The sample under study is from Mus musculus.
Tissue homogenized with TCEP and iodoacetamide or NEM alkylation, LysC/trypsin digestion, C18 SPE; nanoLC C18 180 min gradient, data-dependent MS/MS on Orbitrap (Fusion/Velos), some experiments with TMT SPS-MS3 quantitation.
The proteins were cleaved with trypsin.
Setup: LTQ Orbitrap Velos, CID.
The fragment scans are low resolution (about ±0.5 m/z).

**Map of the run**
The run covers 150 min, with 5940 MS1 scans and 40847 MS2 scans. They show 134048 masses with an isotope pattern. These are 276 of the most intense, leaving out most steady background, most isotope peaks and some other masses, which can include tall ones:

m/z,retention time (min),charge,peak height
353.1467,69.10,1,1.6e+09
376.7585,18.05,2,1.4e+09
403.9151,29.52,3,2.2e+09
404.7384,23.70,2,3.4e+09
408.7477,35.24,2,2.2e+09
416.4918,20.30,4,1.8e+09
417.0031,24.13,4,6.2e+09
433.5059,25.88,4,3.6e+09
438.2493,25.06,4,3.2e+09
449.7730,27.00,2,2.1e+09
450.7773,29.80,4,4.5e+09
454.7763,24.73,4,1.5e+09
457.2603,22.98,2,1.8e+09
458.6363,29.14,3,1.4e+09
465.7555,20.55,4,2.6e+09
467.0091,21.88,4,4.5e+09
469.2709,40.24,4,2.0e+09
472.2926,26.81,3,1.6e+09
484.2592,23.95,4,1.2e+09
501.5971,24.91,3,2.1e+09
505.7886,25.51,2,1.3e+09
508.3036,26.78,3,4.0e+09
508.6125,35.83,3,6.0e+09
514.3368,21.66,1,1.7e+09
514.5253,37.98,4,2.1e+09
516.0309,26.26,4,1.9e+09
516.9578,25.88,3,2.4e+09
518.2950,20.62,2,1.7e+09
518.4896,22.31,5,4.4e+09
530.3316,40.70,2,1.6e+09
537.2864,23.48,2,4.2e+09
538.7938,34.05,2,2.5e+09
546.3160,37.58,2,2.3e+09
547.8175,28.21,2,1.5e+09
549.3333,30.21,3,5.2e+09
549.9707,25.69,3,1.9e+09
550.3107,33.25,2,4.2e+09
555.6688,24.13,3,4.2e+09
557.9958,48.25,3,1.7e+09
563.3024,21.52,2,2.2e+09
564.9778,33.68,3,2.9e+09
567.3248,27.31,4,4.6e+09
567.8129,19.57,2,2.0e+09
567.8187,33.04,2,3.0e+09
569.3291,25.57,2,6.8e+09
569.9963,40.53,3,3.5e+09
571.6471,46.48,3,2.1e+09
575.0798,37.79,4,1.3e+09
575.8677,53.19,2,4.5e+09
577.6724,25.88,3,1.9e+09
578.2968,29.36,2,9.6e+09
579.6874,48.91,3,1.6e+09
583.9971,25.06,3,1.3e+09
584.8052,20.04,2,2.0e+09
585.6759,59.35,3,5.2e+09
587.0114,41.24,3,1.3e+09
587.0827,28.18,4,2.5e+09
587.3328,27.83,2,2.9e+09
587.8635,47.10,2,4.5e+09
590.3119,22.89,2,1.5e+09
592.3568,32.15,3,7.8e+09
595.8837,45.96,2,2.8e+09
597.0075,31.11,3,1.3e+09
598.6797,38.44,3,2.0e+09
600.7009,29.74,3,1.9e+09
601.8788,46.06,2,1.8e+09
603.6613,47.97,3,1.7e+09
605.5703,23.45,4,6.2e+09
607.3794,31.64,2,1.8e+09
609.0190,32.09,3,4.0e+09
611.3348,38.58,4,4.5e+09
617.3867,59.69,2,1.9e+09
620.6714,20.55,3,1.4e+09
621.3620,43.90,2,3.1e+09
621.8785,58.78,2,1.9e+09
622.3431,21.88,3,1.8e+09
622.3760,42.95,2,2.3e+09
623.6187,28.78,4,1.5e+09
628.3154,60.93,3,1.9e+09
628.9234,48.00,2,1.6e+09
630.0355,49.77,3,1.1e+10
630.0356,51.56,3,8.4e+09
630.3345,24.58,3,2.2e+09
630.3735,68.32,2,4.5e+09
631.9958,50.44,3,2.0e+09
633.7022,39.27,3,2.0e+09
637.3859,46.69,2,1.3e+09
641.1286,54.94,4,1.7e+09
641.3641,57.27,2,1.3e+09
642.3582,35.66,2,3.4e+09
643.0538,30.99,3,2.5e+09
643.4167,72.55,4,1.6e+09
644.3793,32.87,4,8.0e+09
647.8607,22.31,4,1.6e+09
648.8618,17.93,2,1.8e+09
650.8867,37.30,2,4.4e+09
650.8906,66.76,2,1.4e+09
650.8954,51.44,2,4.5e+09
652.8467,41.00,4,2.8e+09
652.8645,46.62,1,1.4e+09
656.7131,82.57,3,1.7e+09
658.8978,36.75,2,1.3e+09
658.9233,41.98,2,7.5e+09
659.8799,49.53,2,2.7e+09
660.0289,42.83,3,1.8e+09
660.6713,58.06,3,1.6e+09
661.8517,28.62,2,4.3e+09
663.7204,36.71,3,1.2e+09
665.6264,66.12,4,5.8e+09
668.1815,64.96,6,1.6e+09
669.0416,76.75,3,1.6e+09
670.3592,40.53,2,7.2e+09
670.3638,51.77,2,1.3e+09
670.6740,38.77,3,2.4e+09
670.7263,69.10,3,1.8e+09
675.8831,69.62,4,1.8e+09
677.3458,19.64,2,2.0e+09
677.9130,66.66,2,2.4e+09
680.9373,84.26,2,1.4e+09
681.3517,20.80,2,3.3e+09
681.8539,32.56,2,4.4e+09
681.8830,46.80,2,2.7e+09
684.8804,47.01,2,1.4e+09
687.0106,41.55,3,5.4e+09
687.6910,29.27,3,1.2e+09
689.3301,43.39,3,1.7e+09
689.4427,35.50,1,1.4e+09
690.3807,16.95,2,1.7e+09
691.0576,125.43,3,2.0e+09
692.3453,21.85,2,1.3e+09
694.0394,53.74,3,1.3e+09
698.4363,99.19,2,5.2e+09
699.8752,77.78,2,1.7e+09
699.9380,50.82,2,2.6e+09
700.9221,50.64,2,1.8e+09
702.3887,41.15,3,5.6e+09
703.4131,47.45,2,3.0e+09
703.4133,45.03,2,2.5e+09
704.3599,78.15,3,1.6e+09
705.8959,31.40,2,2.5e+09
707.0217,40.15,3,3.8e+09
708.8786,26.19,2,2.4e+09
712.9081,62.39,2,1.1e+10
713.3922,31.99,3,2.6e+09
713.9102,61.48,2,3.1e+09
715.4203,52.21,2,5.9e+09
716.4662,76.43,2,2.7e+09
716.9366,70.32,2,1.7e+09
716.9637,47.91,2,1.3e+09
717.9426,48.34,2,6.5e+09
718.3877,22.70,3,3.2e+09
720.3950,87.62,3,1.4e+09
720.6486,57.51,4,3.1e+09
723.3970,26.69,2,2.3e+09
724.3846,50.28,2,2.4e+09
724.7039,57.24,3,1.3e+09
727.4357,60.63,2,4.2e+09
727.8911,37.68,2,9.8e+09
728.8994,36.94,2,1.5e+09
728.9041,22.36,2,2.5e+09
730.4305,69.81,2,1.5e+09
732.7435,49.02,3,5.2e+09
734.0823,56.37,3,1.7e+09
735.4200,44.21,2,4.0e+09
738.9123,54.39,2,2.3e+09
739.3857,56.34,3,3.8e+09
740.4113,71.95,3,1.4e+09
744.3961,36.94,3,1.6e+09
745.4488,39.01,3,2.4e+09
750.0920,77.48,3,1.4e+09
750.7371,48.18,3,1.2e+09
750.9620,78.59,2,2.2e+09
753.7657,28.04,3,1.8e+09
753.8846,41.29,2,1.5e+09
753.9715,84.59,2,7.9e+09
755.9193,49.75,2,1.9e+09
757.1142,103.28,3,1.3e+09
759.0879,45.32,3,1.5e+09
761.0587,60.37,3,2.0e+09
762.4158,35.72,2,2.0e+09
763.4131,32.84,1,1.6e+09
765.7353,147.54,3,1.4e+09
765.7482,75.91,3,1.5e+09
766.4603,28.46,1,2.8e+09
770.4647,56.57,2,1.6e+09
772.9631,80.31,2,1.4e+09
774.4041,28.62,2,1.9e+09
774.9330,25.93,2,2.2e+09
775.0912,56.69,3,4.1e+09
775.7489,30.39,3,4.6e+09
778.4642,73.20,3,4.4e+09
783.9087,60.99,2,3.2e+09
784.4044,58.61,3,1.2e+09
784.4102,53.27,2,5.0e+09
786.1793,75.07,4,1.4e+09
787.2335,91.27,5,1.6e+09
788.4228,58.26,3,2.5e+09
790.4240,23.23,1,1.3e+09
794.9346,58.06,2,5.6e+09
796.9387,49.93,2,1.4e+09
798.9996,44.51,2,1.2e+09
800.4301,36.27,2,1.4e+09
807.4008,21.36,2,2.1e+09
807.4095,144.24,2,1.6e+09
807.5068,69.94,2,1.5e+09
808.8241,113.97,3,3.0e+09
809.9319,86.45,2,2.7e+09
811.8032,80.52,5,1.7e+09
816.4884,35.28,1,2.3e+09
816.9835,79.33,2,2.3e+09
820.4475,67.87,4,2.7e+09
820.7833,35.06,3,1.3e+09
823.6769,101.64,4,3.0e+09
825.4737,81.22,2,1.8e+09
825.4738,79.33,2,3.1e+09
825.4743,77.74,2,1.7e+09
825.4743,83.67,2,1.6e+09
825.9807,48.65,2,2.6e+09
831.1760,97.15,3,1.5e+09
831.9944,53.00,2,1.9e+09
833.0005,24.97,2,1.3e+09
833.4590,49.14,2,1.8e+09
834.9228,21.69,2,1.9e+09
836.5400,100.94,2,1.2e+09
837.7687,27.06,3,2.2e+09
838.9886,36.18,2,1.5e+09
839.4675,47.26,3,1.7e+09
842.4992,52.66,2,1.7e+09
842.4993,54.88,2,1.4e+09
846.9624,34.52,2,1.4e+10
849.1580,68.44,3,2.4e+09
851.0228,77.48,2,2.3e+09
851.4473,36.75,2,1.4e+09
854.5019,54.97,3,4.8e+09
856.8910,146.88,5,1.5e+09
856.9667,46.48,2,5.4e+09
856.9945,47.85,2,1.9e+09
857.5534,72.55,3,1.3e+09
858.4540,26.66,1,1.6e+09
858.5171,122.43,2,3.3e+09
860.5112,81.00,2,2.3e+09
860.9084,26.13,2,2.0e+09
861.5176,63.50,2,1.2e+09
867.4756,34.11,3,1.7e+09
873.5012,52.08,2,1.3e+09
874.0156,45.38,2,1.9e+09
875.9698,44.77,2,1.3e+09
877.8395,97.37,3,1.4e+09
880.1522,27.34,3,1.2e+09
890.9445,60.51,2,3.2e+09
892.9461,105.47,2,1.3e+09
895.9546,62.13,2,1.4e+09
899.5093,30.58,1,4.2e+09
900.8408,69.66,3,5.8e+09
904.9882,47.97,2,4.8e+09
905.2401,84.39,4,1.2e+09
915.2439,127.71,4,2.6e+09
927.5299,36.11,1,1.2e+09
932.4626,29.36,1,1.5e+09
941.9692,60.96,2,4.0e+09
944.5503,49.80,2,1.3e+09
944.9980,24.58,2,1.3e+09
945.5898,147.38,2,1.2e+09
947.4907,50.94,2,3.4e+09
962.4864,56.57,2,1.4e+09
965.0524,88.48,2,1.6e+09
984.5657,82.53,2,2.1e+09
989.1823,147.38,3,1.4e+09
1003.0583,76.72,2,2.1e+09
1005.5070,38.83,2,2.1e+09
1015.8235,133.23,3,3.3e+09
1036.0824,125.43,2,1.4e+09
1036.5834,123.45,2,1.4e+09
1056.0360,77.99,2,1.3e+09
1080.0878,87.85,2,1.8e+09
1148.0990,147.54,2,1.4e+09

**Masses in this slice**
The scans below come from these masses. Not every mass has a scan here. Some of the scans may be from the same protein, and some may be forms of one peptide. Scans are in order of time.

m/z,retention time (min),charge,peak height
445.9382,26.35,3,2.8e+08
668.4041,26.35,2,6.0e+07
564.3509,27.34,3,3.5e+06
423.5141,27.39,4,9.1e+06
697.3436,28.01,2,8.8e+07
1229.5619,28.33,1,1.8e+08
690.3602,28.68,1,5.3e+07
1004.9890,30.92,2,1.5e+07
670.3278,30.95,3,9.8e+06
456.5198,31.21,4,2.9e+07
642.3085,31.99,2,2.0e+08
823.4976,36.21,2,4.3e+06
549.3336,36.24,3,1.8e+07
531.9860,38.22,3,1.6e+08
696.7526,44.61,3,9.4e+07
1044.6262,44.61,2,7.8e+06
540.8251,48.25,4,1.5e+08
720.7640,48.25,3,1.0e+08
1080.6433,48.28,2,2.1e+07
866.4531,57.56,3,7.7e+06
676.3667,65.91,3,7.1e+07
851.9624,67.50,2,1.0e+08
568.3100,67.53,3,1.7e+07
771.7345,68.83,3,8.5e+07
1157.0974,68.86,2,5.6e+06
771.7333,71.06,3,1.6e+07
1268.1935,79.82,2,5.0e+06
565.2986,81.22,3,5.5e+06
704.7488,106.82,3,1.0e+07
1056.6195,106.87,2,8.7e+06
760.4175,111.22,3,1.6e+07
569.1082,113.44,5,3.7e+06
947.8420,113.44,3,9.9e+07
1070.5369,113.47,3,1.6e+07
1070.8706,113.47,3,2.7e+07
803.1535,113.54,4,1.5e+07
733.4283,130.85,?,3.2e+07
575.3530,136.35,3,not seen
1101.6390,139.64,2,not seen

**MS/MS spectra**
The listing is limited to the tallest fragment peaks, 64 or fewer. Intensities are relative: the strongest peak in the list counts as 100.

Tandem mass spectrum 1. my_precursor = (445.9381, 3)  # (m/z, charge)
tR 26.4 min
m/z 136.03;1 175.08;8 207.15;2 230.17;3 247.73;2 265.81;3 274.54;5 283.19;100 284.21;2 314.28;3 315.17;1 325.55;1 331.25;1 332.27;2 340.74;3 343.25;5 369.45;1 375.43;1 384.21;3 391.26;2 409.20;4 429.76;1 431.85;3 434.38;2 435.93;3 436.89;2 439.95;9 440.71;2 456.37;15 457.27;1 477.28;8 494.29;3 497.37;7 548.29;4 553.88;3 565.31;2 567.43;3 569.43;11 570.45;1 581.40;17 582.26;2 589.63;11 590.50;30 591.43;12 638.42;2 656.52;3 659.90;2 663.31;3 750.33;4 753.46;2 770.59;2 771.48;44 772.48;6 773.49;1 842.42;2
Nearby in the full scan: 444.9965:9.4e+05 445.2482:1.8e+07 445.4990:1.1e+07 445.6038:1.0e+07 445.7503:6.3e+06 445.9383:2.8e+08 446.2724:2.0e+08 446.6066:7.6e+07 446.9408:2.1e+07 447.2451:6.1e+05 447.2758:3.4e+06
Peak labels:
175.08,y1 +R
494.29,y3 +YR
565.31,y4 +A
283.19,y4(2+)
340.74,y5(2+) +D
384.21,y6(2+) +S
497.37,y8(2+) +LI
343.25,b1 +(tmt)-I
456.37,b2 +L
569.43,b3 +I
656.52,b4 +S
771.48,b5 +D
581.40,b8(2+) +AYR
314.28,y2-NH3
477.28,y3-NH3
548.29,y4-NH3
663.31,y5-NH3
750.33,y6-NH3
439.95,parent-H2O(3+)
457.27,b2+i
570.45,b3+i
772.48,b5+i
Peptide call: (tmt)-ILISDAYRR
Reliability: 99%

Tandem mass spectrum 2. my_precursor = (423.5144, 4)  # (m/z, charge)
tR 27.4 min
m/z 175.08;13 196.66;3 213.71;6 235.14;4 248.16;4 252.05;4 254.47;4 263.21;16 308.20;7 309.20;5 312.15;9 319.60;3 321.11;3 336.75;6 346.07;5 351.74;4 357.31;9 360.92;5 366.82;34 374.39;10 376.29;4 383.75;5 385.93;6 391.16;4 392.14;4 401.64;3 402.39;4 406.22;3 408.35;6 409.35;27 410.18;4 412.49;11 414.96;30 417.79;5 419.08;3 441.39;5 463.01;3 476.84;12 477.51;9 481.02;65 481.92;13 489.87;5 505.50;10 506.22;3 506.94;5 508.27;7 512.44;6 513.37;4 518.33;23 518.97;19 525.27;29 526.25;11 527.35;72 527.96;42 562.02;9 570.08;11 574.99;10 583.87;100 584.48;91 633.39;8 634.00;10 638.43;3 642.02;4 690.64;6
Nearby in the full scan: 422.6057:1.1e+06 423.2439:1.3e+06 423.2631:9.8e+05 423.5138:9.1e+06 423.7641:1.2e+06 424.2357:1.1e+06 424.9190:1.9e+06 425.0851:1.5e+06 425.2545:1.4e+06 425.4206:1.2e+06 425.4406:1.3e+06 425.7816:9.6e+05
Peak labels:
175.08,y1 +R
312.15,y2 +H
525.27,y4 +VN
263.21,y4(2+)
638.43,y5 +L
489.87,y9(2+)
357.31,b4(2+)
476.84,b7(2+) +PAA
527.35,b8(2+) +T
583.87,b9(2+) +L
633.39,b10(2+) +V
518.33,b8-H2O(2+)
574.99,b9-H2O(2+)
526.25,y4+i
Peptide call: (tmt)-LTIRPAATLVNHR
Reliability: 99%

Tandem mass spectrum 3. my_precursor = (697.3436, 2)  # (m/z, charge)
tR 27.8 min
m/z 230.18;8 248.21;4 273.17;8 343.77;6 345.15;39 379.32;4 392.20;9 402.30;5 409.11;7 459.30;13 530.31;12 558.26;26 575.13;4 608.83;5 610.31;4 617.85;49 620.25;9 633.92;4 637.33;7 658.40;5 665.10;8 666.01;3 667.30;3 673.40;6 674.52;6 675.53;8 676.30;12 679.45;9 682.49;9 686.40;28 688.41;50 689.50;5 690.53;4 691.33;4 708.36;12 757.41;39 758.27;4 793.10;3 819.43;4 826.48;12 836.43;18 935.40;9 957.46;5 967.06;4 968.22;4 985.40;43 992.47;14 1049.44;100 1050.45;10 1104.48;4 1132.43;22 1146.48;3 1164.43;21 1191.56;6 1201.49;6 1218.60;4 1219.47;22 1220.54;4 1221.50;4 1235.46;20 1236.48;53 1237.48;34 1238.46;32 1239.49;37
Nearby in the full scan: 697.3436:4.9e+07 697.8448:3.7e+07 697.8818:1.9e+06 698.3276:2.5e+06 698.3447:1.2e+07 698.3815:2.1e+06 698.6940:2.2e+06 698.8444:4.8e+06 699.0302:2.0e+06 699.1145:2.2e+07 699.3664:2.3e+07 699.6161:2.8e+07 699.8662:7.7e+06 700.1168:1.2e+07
Peak labels:
409.11,y3 +FSR
637.33,y4 +C(nem)
708.36,y5 +A
836.43,y6 +Q
935.40,y7 +V
992.47,y8 +G
1049.44,y9 +G
345.15,b1 +(tmt)-D
402.30,b2 +G
459.30,b3 +G
558.26,b4 +V
686.40,b5 +Q
757.41,b6 +A
985.40,b7 +C(nem)
1132.43,b8 +F
1219.47,b9 +S
392.20,y3-NH3
620.25,y4-NH3
691.33,y5-NH3
1201.49,b9-H2O
530.31,a4
658.40,a5
957.46,a7
1104.48,a8
1191.56,a9
688.41,parent-H2O(2+)
758.27,b6+i
1050.45,y9+i
1220.54,b9+i
Peptide call: (tmt)-DGGVQAC(nem)FSR
Reliability: 99%

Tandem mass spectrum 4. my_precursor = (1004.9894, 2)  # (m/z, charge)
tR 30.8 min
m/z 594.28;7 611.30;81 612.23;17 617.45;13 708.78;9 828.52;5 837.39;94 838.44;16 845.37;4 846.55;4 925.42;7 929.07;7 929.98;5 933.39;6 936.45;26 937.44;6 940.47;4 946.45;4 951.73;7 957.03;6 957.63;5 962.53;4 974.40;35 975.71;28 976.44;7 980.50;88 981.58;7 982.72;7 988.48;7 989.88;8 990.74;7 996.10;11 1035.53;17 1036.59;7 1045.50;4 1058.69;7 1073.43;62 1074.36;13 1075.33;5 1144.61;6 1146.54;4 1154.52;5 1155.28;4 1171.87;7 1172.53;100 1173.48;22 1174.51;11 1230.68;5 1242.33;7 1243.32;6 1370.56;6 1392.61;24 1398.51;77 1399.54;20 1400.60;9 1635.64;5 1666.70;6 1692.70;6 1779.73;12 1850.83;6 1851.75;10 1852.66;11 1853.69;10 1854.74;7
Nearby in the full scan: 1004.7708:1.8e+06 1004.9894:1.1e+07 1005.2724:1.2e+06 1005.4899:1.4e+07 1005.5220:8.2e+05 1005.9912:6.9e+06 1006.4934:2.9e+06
Peak labels:
611.30,y6
837.39,y8 +PE
936.45,y9 +V
1035.53,y10 +V
1392.61,y12 +C(nem)E
1635.64,y15 +GGE
1692.70,y16 +G
617.45,b5
845.37,b6 +C(nem)
974.40,b7 +E
1073.43,b8 +V
1172.53,b9 +V
1398.51,b11 +PE
1666.70,b14 +PGN
594.28,y6-NH3
1146.54,y11-H2O
1154.52,b9-H2O
946.45,a7
1045.50,a8
1144.61,a9
1370.56,a11
996.10,parent-H2O(2+)
612.23,y6+i
838.44,y8+i
937.44,y9+i
1036.59,y10+i
1074.36,b8+i
1173.48,b9+i
1399.54,b11+i
Peptide call: (tmt)-SGGGEC(nem)EVVPEPGNPAR
Reliability: 99%

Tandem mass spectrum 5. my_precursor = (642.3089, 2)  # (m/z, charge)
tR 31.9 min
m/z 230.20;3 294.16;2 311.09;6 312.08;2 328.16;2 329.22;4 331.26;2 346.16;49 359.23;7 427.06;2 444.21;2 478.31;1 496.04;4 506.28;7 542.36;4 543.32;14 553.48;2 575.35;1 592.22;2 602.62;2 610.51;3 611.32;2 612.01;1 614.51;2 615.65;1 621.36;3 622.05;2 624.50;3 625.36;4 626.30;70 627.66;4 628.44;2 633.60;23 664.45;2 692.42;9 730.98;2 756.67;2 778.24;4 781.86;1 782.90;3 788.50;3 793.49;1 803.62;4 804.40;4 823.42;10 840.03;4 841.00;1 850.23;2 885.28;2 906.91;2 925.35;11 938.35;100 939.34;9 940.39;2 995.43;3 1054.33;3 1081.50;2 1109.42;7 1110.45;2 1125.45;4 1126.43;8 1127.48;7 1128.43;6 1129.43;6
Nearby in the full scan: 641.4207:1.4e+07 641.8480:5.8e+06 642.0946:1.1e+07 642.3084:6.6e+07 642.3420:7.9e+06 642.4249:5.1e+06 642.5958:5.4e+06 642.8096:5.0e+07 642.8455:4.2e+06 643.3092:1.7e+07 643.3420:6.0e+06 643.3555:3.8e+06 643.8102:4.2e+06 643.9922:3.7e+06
Peak labels:
346.16,y3 +GNR
592.22,y5 +MD
778.24,y6 +W
925.35,y7 +F
359.23,b1 +(tmt)-E
506.28,b2 +F
692.42,b3 +W
823.42,b4 +M
938.35,b5 +D
995.43,b6 +G
1109.42,b7 +N
329.22,y3-NH3
478.31,a2
633.60,parent-H2O(2+)
939.34,b5+i
1110.45,b7+i
Peptide call: (tmt)-EFWMDGNR
Reliability: 99%

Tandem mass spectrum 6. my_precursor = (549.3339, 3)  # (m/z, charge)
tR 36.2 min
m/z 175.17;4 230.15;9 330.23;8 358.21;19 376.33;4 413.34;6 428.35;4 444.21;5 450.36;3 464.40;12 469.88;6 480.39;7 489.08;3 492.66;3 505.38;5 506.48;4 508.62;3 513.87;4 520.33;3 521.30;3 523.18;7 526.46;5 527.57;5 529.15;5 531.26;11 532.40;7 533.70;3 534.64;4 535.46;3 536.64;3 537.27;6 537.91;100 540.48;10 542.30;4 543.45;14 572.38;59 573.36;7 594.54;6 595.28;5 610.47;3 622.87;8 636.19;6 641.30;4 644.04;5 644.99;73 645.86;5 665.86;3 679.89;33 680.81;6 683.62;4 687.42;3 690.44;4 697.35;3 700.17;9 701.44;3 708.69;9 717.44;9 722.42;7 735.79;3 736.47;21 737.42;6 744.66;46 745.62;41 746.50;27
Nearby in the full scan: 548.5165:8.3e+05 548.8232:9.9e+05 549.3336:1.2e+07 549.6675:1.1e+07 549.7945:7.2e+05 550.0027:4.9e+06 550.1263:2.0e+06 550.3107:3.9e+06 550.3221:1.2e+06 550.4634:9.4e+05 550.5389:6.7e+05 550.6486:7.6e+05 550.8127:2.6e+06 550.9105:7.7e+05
Peak labels:
175.17,y1 +R
230.15,y4(2+) +GNL
572.38,y5 +L
687.42,y6 +D
644.99,y9(2+) +PFK(tmt)
358.21,b1 +(tmt)-Q
537.91,b5(2+)
679.89,b8(2+) +LGN
736.47,b9(2+) +L
330.23,a1
543.45,parent-H2O(3+)
573.36,y5+i
Peptide call: (tmt)-QPFK(tmt)DLGNLR
Reliability: 99%

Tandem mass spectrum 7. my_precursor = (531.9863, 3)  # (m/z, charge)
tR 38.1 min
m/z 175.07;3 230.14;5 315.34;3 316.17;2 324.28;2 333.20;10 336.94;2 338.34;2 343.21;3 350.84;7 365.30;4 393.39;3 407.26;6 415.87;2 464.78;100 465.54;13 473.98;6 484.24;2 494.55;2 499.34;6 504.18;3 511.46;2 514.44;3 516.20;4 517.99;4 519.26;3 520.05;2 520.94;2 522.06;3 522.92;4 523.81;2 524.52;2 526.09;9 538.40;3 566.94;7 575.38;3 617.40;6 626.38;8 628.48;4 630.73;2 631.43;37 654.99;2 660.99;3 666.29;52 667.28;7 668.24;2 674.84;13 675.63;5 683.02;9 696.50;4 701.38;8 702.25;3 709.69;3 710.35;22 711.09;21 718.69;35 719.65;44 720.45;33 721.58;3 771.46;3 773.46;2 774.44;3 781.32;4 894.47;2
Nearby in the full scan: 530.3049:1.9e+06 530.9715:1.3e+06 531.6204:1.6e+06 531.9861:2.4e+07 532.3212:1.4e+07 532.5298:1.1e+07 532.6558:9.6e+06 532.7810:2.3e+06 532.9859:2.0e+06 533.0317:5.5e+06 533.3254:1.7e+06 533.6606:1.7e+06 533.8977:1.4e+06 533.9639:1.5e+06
Peak labels:
175.07,y1 +R
333.20,y3 +SA
519.26,y5 +GE
666.29,y6 +F
781.32,y7 +D
894.47,y8 +I
626.38,y9(2+) +K(tmt)
343.21,b1 +(tmt)-L
464.78,b4(2+) +K(tmt)ID
538.40,b5(2+) +F
566.94,b6(2+) +G
631.43,b7(2+) +E
674.84,b8(2+) +S
710.35,b9(2+) +A
526.09,parent-H2O(3+)
667.28,y6+i
Peptide call: (tmt)-LK(tmt)IDFGESAR
Reliability: 99%

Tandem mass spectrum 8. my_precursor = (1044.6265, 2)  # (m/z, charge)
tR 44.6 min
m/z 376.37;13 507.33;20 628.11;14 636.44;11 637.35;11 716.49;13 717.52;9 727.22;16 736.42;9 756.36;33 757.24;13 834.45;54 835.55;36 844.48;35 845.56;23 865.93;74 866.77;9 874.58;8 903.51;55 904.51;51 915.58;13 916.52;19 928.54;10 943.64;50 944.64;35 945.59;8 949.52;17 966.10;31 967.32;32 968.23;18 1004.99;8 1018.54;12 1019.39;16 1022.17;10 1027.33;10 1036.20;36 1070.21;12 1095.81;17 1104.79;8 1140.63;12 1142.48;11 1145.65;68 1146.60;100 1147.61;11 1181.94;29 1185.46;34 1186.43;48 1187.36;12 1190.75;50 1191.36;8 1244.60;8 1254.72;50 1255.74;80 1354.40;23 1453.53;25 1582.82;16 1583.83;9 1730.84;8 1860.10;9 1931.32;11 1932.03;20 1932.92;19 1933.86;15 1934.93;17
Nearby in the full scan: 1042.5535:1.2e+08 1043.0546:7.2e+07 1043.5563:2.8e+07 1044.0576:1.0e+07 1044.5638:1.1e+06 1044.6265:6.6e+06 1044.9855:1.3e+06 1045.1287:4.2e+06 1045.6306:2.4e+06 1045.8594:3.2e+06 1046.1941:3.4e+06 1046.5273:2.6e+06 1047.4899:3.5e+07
Peak labels:
376.37,y1 +K(tmt)
507.33,y2 +M
636.44,y3 +E
834.45,y5 +VV
949.52,y6 +D
1145.65,y8 +PV
1244.60,y9 +V
865.93,y11(2+) +K(tmt)Q
716.49,b2 +(tmt)-EK(tmt)
844.48,b3 +Q
943.64,b4 +V
1254.72,b7 +PVD
628.11,b7(2+)
915.58,a4
835.55,y5+i
845.56,b3+i
944.64,b4+i
Peptide call: (tmt)-EK(tmt)QVPVDVVEMK(tmt)
Reliability: 99%

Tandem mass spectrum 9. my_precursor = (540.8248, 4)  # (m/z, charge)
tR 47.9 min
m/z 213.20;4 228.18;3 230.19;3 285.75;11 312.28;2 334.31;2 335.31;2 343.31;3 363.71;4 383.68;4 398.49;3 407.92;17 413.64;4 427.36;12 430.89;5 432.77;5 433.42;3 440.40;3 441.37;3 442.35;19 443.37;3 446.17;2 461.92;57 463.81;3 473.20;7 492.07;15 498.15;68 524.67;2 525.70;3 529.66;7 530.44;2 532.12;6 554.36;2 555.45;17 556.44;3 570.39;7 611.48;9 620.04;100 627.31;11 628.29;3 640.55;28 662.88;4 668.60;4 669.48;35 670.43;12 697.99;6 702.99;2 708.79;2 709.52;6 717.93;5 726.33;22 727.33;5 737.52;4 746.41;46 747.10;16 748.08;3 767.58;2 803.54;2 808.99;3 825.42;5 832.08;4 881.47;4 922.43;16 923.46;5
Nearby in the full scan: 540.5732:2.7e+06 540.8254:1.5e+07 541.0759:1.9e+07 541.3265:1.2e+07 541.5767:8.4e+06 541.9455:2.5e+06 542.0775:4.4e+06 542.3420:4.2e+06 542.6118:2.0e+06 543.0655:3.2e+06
Peak labels:
312.28,y2 +HR
627.31,y4 +EW
726.33,y5 +V
825.42,y6 +V
922.43,y7 +P
461.92,y7(2+)
640.55,y8(2+) +K(tmt)
427.36,y8(3+)
697.99,y9(2+) +D
746.41,y10(2+) +P
803.54,y11(2+) +N
343.31,b1 +(tmt)-I
442.35,b2 +V
555.45,b3 +L
669.48,b4 +N
881.47,b6 +PD
620.04,b7(2+) +K(tmt)
717.93,b9(2+) +PV
767.58,b10(2+) +V
832.08,b11(2+) +E
498.15,y3 or y10(3+)
443.37,b2+i
556.44,b3+i
628.29,y4+i
670.43,b4+i
727.33,y5+i
923.46,y7+i
Peptide call: (tmt)-IVLNPDK(tmt)PVVEWHR
Reliability: 99%

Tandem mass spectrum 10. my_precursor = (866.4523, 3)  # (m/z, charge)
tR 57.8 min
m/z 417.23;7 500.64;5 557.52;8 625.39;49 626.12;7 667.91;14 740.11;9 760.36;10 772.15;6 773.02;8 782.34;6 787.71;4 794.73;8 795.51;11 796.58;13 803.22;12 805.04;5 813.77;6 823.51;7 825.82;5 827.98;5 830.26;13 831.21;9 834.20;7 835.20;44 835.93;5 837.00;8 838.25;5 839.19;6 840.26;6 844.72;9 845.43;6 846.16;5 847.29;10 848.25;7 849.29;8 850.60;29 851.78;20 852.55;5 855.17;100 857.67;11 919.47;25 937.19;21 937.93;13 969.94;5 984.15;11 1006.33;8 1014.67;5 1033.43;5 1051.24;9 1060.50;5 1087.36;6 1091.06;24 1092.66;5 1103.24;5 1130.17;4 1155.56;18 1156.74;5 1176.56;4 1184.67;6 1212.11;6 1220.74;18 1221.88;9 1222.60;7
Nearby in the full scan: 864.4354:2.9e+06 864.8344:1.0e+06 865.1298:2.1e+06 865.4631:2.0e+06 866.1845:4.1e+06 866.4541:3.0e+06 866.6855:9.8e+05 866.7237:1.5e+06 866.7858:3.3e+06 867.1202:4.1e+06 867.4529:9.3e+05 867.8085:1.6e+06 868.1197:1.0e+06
Peak labels:
417.23,y3 +ELR
760.36,y6 +EVD
1006.33,y8 +MD
1176.56,y10 +GI
1220.74,b7
667.91,b8(2+) +N
740.11,b10(2+) +SG
919.47,b13(2+) +IMD
984.15,b14(2+) +E
1091.06,b16(2+) +VD
1155.56,b17(2+) +E
1212.11,b18(2+) +L
855.17,y15-H2O(2+)
796.58,b11(2+) or b3-H2O
1221.88,b7+i
Peptide call: (tmt)-INK(tmt)GEYGNSGIMDEVDELR
Reliability: 99%

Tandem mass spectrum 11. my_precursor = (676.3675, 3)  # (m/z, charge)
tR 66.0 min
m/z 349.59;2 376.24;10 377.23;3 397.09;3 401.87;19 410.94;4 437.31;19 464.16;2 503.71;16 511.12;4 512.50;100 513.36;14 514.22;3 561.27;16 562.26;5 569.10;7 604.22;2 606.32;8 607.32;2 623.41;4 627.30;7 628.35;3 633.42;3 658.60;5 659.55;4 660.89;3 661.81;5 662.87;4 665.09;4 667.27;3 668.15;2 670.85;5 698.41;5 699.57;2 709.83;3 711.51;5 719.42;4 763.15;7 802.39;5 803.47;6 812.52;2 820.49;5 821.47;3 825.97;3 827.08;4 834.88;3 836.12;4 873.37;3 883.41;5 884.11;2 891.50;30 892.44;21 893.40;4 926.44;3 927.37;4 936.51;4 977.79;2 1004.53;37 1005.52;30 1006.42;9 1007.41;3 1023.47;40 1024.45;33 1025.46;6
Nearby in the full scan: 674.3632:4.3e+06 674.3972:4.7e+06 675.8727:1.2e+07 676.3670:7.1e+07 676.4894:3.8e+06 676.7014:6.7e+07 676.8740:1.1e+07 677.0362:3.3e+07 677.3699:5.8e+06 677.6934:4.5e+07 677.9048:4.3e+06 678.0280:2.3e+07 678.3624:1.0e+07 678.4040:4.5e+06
Peak labels:
376.24,y1 +K(tmt)
513.36,y2 +H
627.30,y3 +N
698.41,y4 +A
926.44,y5 +C(nem)
1023.47,y6 +P
512.50,y6(2+)
711.51,y10(2+)
606.32,b3 +(tmt)-NFD
719.42,b4 +L
820.49,b5 +T
891.50,b6 +A
1004.53,b7 +I
802.39,b5-H2O
437.31,b6-H2O(2+) or y9(3+)
503.71,y6-NH3(2+) or y6-H2O(2+)
377.23,y1+i
514.22,y2+i
607.32,b3+i
628.35,y3+i
699.57,y4+i
821.47,b5+i
892.44,b6+i
1005.52,b7+i
1024.45,y6+i
Peptide call: (tmt)-NFDLTAIPC(nem)ANHK(tmt)
Reliability: 99%

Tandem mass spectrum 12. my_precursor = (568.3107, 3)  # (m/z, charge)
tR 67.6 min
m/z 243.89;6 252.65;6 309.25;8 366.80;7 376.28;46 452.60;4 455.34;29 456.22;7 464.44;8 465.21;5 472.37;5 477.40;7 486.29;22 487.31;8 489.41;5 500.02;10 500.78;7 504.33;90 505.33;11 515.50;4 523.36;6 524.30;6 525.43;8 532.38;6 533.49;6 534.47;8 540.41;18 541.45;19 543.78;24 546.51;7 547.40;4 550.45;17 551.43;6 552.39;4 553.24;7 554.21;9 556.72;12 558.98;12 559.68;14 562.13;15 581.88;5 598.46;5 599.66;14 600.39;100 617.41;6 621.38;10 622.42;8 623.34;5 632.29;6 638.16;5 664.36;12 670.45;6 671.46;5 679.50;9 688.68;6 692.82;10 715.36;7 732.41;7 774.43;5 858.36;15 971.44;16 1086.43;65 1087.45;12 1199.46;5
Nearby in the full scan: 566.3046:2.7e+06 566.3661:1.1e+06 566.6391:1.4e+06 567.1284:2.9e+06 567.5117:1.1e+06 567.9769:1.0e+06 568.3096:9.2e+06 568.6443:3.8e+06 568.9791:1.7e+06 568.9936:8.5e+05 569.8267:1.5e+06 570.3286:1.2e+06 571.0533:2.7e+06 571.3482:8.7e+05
Peak labels:
376.28,y1 +K(tmt)
504.33,y2 +Q
252.65,y2(2+)
617.41,y3 +I
309.25,y3(2+)
732.41,y4 +D
366.80,y4(2+)
858.36,b5
971.44,b6 +I
1086.43,b7 +D
543.78,b7(2+)
1199.46,b8 +I
600.39,b8(2+)
664.36,b9(2+) +Q
486.29,b6(2+) or y2-H2O
505.33,y2+i
1087.45,b7+i
Peptide call: (tmt)-GLDC(nem)DIDIQK(tmt)
Reliability: 99%

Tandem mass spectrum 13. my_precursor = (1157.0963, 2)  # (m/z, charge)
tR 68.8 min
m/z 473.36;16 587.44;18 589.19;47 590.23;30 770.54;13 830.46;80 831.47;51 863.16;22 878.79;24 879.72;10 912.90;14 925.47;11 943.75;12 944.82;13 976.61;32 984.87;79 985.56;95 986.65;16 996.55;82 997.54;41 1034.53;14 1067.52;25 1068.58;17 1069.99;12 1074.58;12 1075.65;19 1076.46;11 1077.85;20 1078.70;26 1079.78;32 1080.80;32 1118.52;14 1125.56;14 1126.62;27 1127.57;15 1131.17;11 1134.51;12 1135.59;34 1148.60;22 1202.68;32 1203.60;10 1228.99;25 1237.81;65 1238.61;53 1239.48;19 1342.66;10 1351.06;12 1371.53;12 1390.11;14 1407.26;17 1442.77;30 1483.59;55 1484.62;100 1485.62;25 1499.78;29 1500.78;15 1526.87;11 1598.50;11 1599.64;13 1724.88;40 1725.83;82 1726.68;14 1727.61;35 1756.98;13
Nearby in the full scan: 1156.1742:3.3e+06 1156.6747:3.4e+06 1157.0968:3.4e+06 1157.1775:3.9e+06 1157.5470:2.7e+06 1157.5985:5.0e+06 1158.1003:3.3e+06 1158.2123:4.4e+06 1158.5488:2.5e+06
Peak labels:
589.19,y3 +C(nem)WR
1076.46,y8
1239.48,y9 +Y
1483.59,y11 +IM
1726.68,y14 +GAD
587.44,b1 +(tmt)-K(tmt)
830.46,b4 +GAD
1074.58,b6 +IM
1724.88,b12
1069.99,b14(2+) +C(nem)W
925.47,b5-H2O
831.47,b4+i
Peptide call: (tmt)-K(tmt)GADIMYTGTLDC(nem)WR
Reliability: 99%

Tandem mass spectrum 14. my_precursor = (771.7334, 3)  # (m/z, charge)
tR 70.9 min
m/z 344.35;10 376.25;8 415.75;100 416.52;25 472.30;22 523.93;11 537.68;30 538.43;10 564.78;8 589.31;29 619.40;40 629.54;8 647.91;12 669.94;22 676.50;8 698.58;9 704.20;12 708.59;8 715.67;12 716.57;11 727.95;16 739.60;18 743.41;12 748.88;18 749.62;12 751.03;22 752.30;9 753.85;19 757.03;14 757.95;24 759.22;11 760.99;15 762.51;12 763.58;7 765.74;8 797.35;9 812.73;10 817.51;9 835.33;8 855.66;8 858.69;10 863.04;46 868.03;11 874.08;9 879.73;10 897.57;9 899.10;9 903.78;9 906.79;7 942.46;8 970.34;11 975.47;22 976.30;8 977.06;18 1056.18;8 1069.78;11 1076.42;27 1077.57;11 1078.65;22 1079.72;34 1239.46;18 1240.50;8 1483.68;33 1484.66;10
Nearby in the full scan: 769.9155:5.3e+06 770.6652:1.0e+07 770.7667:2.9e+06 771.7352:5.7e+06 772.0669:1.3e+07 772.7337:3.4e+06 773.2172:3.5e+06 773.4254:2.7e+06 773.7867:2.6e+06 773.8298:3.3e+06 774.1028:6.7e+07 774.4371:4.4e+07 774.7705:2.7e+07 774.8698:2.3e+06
Same neutral mass as scan 13, in a different charge state, but 2 min later. Recurring here: scan 13's y3, y8, y9 and y11.
Peak labels:
589.31,y3 +C(nem)WR
704.20,y4 +D
817.51,y5 +L
975.47,y7 +GT
1076.42,y8 +T
1239.46,y9 +Y
1483.68,y11 +IM
835.33,y13(2+) +AD
715.67,b3 +(tmt)-K(tmt)GA
415.75,b4(2+) +D
472.30,b5(2+) +I
537.68,b6(2+) +M
619.40,b7(2+) +Y
669.94,b8(2+) +T
698.58,b9(2+) +G
748.88,b10(2+) +T
863.04,b12(2+) +LD
977.06,b13(2+) +C(nem)
976.30,y7+i
1077.57,y8+i
1240.50,y9+i
1484.66,y11+i
Peptide call: (tmt)-K(tmt)GADIMYTGTLDC(nem)WR
Reliability: 99%

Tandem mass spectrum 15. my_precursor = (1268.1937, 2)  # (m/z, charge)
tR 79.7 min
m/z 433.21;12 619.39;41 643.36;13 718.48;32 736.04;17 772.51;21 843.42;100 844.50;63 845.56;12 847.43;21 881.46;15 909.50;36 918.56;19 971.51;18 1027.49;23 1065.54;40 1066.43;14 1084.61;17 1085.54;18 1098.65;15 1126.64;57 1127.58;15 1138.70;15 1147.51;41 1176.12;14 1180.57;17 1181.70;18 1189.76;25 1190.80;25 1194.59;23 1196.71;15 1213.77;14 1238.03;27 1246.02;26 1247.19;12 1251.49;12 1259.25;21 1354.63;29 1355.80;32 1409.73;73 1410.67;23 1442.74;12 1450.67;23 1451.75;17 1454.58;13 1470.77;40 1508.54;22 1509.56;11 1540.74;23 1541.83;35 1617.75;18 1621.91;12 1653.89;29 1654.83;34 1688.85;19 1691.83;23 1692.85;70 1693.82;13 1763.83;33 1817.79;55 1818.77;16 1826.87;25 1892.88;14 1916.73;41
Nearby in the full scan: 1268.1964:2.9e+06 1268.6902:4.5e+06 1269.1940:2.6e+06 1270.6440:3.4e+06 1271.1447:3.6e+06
Peak labels:
433.21,y2 +GK(tmt)
619.39,y3 +W
718.48,y4 +V
847.43,y5 +E
918.56,y6 +A
1065.54,y7 +F
1194.59,y8 +E
1409.73,y10 +SQ
1621.91,y12 +LV
1692.85,y13 +A
1763.83,y14 +A
1892.88,y15 +E
643.36,b3 +(tmt)-RQE
772.51,b4 +E
843.42,b5 +A
1027.49,b7 +AL
1126.64,b8 +V
1213.77,b9 +S
1470.77,b11 +QE
736.04,b11(2+)
1617.75,b12 +F
1688.85,b13 +A
1817.79,b14 +E
909.50,b14(2+)
1196.71,b9-NH3
1098.65,a8
1442.74,a11
1259.25,parent-H2O(2+)
844.50,b5+i
1066.43,y7+i
1127.58,b8+i
1410.67,y10+i
1693.82,y13+i
1818.77,b14+i
Peptide call: (tmt)-RQEEAALVSQEFAEVWGK(tmt)
Reliability: 99%

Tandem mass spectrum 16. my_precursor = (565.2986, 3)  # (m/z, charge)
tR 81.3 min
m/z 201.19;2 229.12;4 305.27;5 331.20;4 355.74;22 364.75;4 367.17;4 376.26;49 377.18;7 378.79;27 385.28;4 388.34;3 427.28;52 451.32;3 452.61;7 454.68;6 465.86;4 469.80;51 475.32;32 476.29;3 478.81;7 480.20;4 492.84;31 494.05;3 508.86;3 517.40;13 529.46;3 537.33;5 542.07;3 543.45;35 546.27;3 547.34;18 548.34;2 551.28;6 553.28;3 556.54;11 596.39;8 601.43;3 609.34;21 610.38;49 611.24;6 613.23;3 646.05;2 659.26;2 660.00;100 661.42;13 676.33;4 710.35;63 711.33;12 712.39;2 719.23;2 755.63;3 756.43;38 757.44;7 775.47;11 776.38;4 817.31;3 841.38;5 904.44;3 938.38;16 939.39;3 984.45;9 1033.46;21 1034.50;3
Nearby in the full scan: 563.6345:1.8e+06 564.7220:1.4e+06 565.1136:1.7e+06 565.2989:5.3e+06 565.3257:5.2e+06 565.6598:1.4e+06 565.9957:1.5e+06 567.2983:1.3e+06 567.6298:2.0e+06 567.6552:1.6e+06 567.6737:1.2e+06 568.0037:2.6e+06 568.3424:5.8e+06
Peak labels:
385.28,y3 +PLR
613.23,y4 +C(nem)
710.35,y5 +P
355.74,y5(2+)
841.38,y6 +M
938.38,y7 +P
469.80,y7(2+)
543.45,y8(2+) +F
609.34,b3 +(tmt)-HIE
305.27,b3(2+)
756.43,b4 +F
378.79,b4(2+)
427.28,b5(2+) +P
984.45,b6 +M
492.84,b6(2+)
711.33,y5+i
757.44,b4+i
939.39,y7+i
Peptide call: (tmt)-HIEFPMPC(nem)PLR
Reliability: 99%

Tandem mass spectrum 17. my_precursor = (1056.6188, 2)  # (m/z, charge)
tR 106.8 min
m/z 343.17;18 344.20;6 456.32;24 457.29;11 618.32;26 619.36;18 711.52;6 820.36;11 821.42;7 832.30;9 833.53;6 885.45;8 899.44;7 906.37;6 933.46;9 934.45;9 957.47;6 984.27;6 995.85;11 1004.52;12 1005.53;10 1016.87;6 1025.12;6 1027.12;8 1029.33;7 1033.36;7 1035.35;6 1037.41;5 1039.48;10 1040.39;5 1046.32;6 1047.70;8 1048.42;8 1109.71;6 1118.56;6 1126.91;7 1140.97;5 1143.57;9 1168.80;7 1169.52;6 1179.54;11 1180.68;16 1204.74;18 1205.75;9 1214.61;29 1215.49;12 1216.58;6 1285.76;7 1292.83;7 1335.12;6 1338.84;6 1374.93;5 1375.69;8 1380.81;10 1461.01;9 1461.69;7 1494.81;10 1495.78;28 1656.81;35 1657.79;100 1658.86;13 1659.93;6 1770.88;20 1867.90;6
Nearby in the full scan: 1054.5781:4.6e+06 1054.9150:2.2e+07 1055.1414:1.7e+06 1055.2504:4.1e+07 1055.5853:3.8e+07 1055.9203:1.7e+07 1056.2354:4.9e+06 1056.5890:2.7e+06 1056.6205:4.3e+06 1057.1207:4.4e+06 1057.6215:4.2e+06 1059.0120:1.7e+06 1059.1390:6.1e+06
Peak labels:
618.32,y6
820.36,y8 +SD
933.46,y9 +I
1004.52,y10 +A
1204.74,y12 +SL
1656.81,y17
885.45,y18(2+) +L
343.17,b1 +(tmt)-L
456.32,b2 +L
1179.54,b10
1292.83,b11 +I
1494.81,b13 +SD
1047.70,parent-H2O(2+)
821.42,y8+i
1005.53,y10+i
1205.75,y12+i
Peptide call: (tmt)-LLPGQGLSLAISDSSIGVR
Reliability: 99%

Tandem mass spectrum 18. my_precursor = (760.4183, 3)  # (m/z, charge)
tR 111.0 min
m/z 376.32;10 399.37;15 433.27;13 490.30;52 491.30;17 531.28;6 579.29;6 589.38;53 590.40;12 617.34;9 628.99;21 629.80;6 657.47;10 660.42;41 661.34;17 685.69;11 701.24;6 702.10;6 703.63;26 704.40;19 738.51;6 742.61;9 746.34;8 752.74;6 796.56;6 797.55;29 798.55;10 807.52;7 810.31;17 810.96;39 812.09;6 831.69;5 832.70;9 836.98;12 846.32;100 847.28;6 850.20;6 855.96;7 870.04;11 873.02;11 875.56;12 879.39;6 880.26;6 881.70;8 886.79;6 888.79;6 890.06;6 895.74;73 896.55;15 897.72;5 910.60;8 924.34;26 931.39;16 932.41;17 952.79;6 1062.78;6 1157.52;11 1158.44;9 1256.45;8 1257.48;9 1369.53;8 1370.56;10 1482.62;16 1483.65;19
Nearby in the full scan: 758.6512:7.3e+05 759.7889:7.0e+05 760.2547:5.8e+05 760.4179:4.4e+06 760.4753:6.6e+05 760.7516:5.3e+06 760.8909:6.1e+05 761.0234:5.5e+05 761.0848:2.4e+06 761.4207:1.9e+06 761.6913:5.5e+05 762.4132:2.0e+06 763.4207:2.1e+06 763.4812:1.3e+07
Peak labels:
376.32,y1 +K(tmt)
433.27,y2 +G
490.30,y3 +G
589.38,y4 +V
660.42,y5 +A
797.55,y6 +H
399.37,y6(2+)
910.60,y7 +L
932.41,y15(2+)
531.28,b2 +(tmt)-WD
931.39,b5 +TC(nem)A
1157.52,b7 +PE
579.29,b7(2+)
1256.45,b8 +V
628.99,b8(2+)
1369.53,b9 +I
685.69,b9(2+)
1482.62,b10 +L
810.31,b11(2+) +H
846.32,b12(2+) +A
895.74,b13(2+) +V
617.34,y10-H2O(2+)
836.98,b12-H2O(2+)
491.30,y3+i
590.40,y4+i
661.34,y5+i
798.55,y6+i
1158.44,b7+i
Peptide call: (tmt)-WDTC(nem)APEVILHAVGGK(tmt)
Reliability: 99%

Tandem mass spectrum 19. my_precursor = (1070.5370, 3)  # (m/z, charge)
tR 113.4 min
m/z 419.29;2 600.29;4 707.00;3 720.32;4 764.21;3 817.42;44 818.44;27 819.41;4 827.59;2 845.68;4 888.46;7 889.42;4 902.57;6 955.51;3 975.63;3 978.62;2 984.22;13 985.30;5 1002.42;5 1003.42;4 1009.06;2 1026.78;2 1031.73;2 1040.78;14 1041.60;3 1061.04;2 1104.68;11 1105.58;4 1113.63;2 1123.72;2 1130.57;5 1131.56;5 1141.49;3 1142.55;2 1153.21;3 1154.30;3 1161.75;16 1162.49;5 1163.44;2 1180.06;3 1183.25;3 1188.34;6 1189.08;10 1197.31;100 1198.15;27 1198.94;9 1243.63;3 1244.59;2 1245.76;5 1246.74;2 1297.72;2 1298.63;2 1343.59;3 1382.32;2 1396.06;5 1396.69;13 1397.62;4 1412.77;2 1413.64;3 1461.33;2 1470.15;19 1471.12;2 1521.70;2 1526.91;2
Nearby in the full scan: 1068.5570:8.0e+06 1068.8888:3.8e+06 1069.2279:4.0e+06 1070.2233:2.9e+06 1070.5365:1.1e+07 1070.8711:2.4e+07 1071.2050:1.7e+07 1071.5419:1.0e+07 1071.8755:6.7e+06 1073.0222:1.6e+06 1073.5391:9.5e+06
Peak labels:
419.29,y3 +FPR
720.32,y6 +PGF
817.42,y7 +P
888.46,y8 +A
1002.42,y9 +N
1130.57,y10 +Q
1243.63,y11 +L
827.59,b5
955.51,b6 +Q
1141.49,b7 +W
1297.72,b9 +GV
1412.77,b10 +D
707.00,b10(2+)
902.57,b13(2+) +NYN
984.22,b14(2+) +Y
1040.78,b15(2+) +L
1104.68,b16(2+) +Q
1161.75,b17(2+) +N
1197.31,b18(2+) +A
1245.76,b19(2+) +P
1470.15,b23(2+)
818.44,y7+i
889.42,y8+i
1003.42,y9+i
1142.55,b7+i
1244.59,y11+i
1298.63,b9+i
Peptide call: (tmt)-VDHFVQWGVDNYNYLQNAPPGFFPR
Reliability: 99%

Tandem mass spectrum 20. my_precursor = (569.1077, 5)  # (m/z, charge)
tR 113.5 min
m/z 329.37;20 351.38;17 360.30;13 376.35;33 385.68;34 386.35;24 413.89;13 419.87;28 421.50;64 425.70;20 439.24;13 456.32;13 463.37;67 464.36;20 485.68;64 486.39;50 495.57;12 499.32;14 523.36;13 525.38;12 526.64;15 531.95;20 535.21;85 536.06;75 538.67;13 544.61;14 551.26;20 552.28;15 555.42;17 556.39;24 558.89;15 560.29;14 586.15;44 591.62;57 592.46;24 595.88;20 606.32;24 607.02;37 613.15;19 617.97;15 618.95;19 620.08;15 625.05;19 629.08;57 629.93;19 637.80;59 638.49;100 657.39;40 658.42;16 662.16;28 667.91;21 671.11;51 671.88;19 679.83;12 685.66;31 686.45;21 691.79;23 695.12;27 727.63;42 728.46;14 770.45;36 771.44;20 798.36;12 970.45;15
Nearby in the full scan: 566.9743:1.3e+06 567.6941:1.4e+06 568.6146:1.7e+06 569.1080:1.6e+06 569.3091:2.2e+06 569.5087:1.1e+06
Peak labels:
376.35,y1 +K(tmt)
463.37,y2 +S
531.95,y8(2+)
695.12,y11(2+) +NPD
657.39,b4
770.45,b5 +I
671.11,b11(2+)
727.63,b12(2+) +L
329.37,b1 or b4(2+)
464.36,y2+i
658.42,b4+i
771.44,b5+i
Peptide call: (tmt)-VQEAIAEVAAELNPDGSAQQQSK(tmt)
Reliability: 99%

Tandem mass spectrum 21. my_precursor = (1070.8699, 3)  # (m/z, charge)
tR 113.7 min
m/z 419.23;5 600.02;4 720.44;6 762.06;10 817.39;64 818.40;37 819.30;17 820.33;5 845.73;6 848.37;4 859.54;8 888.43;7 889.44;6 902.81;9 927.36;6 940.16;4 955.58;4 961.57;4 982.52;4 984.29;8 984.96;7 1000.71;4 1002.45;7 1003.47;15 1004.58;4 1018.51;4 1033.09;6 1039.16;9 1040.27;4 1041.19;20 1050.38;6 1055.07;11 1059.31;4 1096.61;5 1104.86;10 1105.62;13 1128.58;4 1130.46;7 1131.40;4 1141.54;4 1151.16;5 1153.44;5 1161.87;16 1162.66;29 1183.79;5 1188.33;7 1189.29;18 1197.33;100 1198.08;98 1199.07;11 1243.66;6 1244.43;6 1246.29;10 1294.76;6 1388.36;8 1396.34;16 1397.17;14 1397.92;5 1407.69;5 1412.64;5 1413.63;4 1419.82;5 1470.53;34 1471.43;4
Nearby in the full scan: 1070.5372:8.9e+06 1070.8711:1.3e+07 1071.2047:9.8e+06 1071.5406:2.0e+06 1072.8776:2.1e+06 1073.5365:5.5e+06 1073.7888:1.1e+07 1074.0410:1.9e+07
Peak labels:
419.23,y3 +FPR
720.44,y6 +PGF
817.39,y7 +P
888.43,y8 +A
1002.45,y9 +N
1130.46,y10 +Q
1243.66,y11 +L
1128.58,y19(2+)
955.58,b6
1141.54,b7 +W
1412.64,b10 +GVD
902.81,b13(2+) +N(deam)YN
1041.19,b15(2+) +YL
1104.86,b16(2+) +Q
1161.87,b17(2+) +N
1197.33,b18(2+) +A
1246.29,b19(2+) +P
1294.76,b20(2+) +P
1470.53,b23(2+) +GFF
984.29,b14(2+) or y9-H2O
818.40,y7+i
1131.40,y10+i
1413.63,b10+i
Peptide call: (tmt)-VDHFVQWGVDN(deam)YNYLQNAPPGFFPR
Reliability: 30%
Close rivals: (tmt)-VDHFVQWGVDNYN(deam)YLQNAPPGFFPR (20%); (tmt)-VDHFVQWGVDNYNYLQNAPPGFFPR with an M+1 precursor (15%); (tmt)-VDHFVQWGVDNYNYLQN(deam)APPGFFPR (10%); anything else (25%)

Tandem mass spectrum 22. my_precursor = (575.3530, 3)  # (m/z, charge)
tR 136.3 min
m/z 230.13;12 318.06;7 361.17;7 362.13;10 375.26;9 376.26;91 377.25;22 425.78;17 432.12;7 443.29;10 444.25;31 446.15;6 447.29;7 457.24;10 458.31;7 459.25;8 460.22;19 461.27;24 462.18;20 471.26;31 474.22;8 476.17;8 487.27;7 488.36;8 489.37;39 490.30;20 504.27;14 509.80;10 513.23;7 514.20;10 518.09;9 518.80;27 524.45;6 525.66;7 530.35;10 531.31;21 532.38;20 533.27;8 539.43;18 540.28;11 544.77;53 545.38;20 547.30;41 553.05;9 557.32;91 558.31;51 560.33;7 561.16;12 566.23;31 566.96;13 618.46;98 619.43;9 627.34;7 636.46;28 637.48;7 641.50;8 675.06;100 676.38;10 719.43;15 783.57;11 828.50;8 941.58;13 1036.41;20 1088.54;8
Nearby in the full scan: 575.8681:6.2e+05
Peak labels:
376.26,y1 +K(tmt)
489.37,y2 +L
636.46,y3 +F
783.57,y4 +F
513.23,y6(2+) +EI
457.24,b2 +(tmt)-QV
828.50,b5 +LEE
941.58,b6 +I
1088.54,b7 +F
544.77,b7(2+)
675.06,b9(2+) +FL
471.26,b6(2+) or y2-H2O
618.46,b8(2+) or y3-H2O
377.25,y1+i
637.48,y3+i
Peptide call: (tmt)-QVLEEIFFLK(tmt)
Reliability: 99%

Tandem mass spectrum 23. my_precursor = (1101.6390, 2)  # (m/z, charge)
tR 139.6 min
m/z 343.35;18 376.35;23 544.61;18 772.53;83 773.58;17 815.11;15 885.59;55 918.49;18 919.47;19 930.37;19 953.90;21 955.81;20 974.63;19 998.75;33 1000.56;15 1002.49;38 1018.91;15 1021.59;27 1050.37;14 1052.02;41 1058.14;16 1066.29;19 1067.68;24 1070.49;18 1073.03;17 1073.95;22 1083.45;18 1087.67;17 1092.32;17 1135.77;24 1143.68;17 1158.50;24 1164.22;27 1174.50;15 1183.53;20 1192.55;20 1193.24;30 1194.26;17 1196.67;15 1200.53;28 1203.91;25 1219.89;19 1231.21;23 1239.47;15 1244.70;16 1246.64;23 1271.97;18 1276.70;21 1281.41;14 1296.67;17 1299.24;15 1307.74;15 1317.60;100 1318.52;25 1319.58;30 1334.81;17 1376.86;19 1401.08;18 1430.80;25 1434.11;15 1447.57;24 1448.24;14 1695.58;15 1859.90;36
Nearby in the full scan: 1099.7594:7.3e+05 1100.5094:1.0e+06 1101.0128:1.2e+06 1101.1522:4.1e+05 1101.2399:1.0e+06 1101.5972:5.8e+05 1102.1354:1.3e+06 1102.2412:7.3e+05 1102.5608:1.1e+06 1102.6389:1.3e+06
Peak labels:
376.35,y1 +K(tmt)
772.53,y4 +PLW
885.59,y5 +L
1000.56,y6 +D
1200.53,y8 +SL
1859.90,y14
343.35,b1 +(tmt)-L
1002.49,b7
1317.60,b10 +SLD
1430.80,b11 +L
773.58,y4+i
1318.52,b10+i
Peptide call: (tmt)-LPASFQESLDLPLWK(tmt)
Reliability: 90%

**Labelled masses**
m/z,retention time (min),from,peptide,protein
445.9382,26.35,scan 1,(tmt)-ILISDAYRR,Afg3l2
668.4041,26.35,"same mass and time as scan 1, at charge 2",(tmt)-ILISDAYRR,Afg3l2
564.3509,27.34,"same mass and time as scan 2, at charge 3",(tmt)-LTIRPAATLVNHR,Parp14
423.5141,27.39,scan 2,(tmt)-LTIRPAATLVNHR,Parp14
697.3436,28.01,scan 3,(tmt)-DGGVQAC(nem)FSR,Gnai3
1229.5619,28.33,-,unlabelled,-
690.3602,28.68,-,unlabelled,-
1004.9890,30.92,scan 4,(tmt)-SGGGEC(nem)EVVPEPGNPAR,Parp14
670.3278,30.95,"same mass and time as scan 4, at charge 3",(tmt)-SGGGEC(nem)EVVPEPGNPAR,Parp14
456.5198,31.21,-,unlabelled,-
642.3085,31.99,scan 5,(tmt)-EFWMDGNR,Erbin
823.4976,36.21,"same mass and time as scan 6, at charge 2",(tmt)-QPFK(tmt)DLGNLR,Eif3b
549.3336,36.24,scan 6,(tmt)-QPFK(tmt)DLGNLR,Eif3b
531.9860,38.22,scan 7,(tmt)-LK(tmt)IDFGESAR,Gnai3
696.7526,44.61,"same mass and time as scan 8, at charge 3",(tmt)-EK(tmt)QVPVDVVEMK(tmt),Eif3b
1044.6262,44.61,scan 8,(tmt)-EK(tmt)QVPVDVVEMK(tmt),Eif3b
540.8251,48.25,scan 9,(tmt)-IVLNPDK(tmt)PVVEWHR,Adpgk
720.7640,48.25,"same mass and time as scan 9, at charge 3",(tmt)-IVLNPDK(tmt)PVVEWHR,Adpgk
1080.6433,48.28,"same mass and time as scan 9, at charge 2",(tmt)-IVLNPDK(tmt)PVVEWHR,Adpgk
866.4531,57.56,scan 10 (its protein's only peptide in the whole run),(tmt)-INK(tmt)GEYGNSGIMDEVDELR,Filip1l (rests on one peptide)
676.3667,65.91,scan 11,(tmt)-NFDLTAIPC(nem)ANHK(tmt),Acaca
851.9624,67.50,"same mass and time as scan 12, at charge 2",(tmt)-GLDC(nem)DIDIQK(tmt),Ptpn6
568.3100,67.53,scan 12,(tmt)-GLDC(nem)DIDIQK(tmt),Ptpn6
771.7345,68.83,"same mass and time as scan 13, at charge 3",(tmt)-K(tmt)GADIMYTGTLDC(nem)WR,Slc25a4
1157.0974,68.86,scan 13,(tmt)-K(tmt)GADIMYTGTLDC(nem)WR,Slc25a4
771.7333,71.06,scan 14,(tmt)-K(tmt)GADIMYTGTLDC(nem)WR,Slc25a4
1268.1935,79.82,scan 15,(tmt)-RQEEAALVSQEFAEVWGK(tmt),Ace
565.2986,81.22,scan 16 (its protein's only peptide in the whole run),(tmt)-HIEFPMPC(nem)PLR,Map4k3 (rests on one peptide)
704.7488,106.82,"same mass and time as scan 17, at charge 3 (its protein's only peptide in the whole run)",(tmt)-LLPGQGLSLAISDSSIGVR,Lbp (rests on one peptide)
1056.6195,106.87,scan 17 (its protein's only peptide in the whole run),(tmt)-LLPGQGLSLAISDSSIGVR,Lbp (rests on one peptide)
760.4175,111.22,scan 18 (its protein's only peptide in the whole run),(tmt)-WDTC(nem)APEVILHAVGGK(tmt),Bpnt1 (rests on one peptide)
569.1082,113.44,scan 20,(tmt)-VQEAIAEVAAELNPDGSAQQQSK(tmt),Gpam
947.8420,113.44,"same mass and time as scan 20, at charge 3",(tmt)-VQEAIAEVAAELNPDGSAQQQSK(tmt),Gpam
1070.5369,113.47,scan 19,(tmt)-VDHFVQWGVDNYNYLQNAPPGFFPR,Apoo
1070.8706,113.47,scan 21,(tmt)-VDHFVQWGVDN(deam)YNYLQNAPPGFFPR (only a guess),"Apoo, if the peptide is right"
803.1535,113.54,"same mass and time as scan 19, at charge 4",(tmt)-VDHFVQWGVDNYNYLQNAPPGFFPR,Apoo
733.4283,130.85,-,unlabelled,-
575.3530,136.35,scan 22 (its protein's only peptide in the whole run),(tmt)-QVLEEIFFLK(tmt),Smg1 (rests on one peptide)
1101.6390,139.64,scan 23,(tmt)-LPASFQESLDLPLWK(tmt),Parp14

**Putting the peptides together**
- Scans 2, 4 and 23: 3 peptides of Protein mono-ADP-ribosyltransferase PARP14 (Parp14, Q2EMV9). These scans cover residues 37-53, 317-331 and 363-375 of its 1817 residues.
- Scans 3 and 7: 2 peptides of Guanine nucleotide-binding protein G(i) subunit alpha-3 (Gnai3, Q9DC51). These scans cover residues 91-100 and 133-142 of its 354 residues.
- Scans 6 and 8: 2 peptides of Eukaryotic translation initiation factor 3 subunit B (Eif3b, Q8JZQ9). These scans cover residues 274-283 and 540-551 of its 803 residues.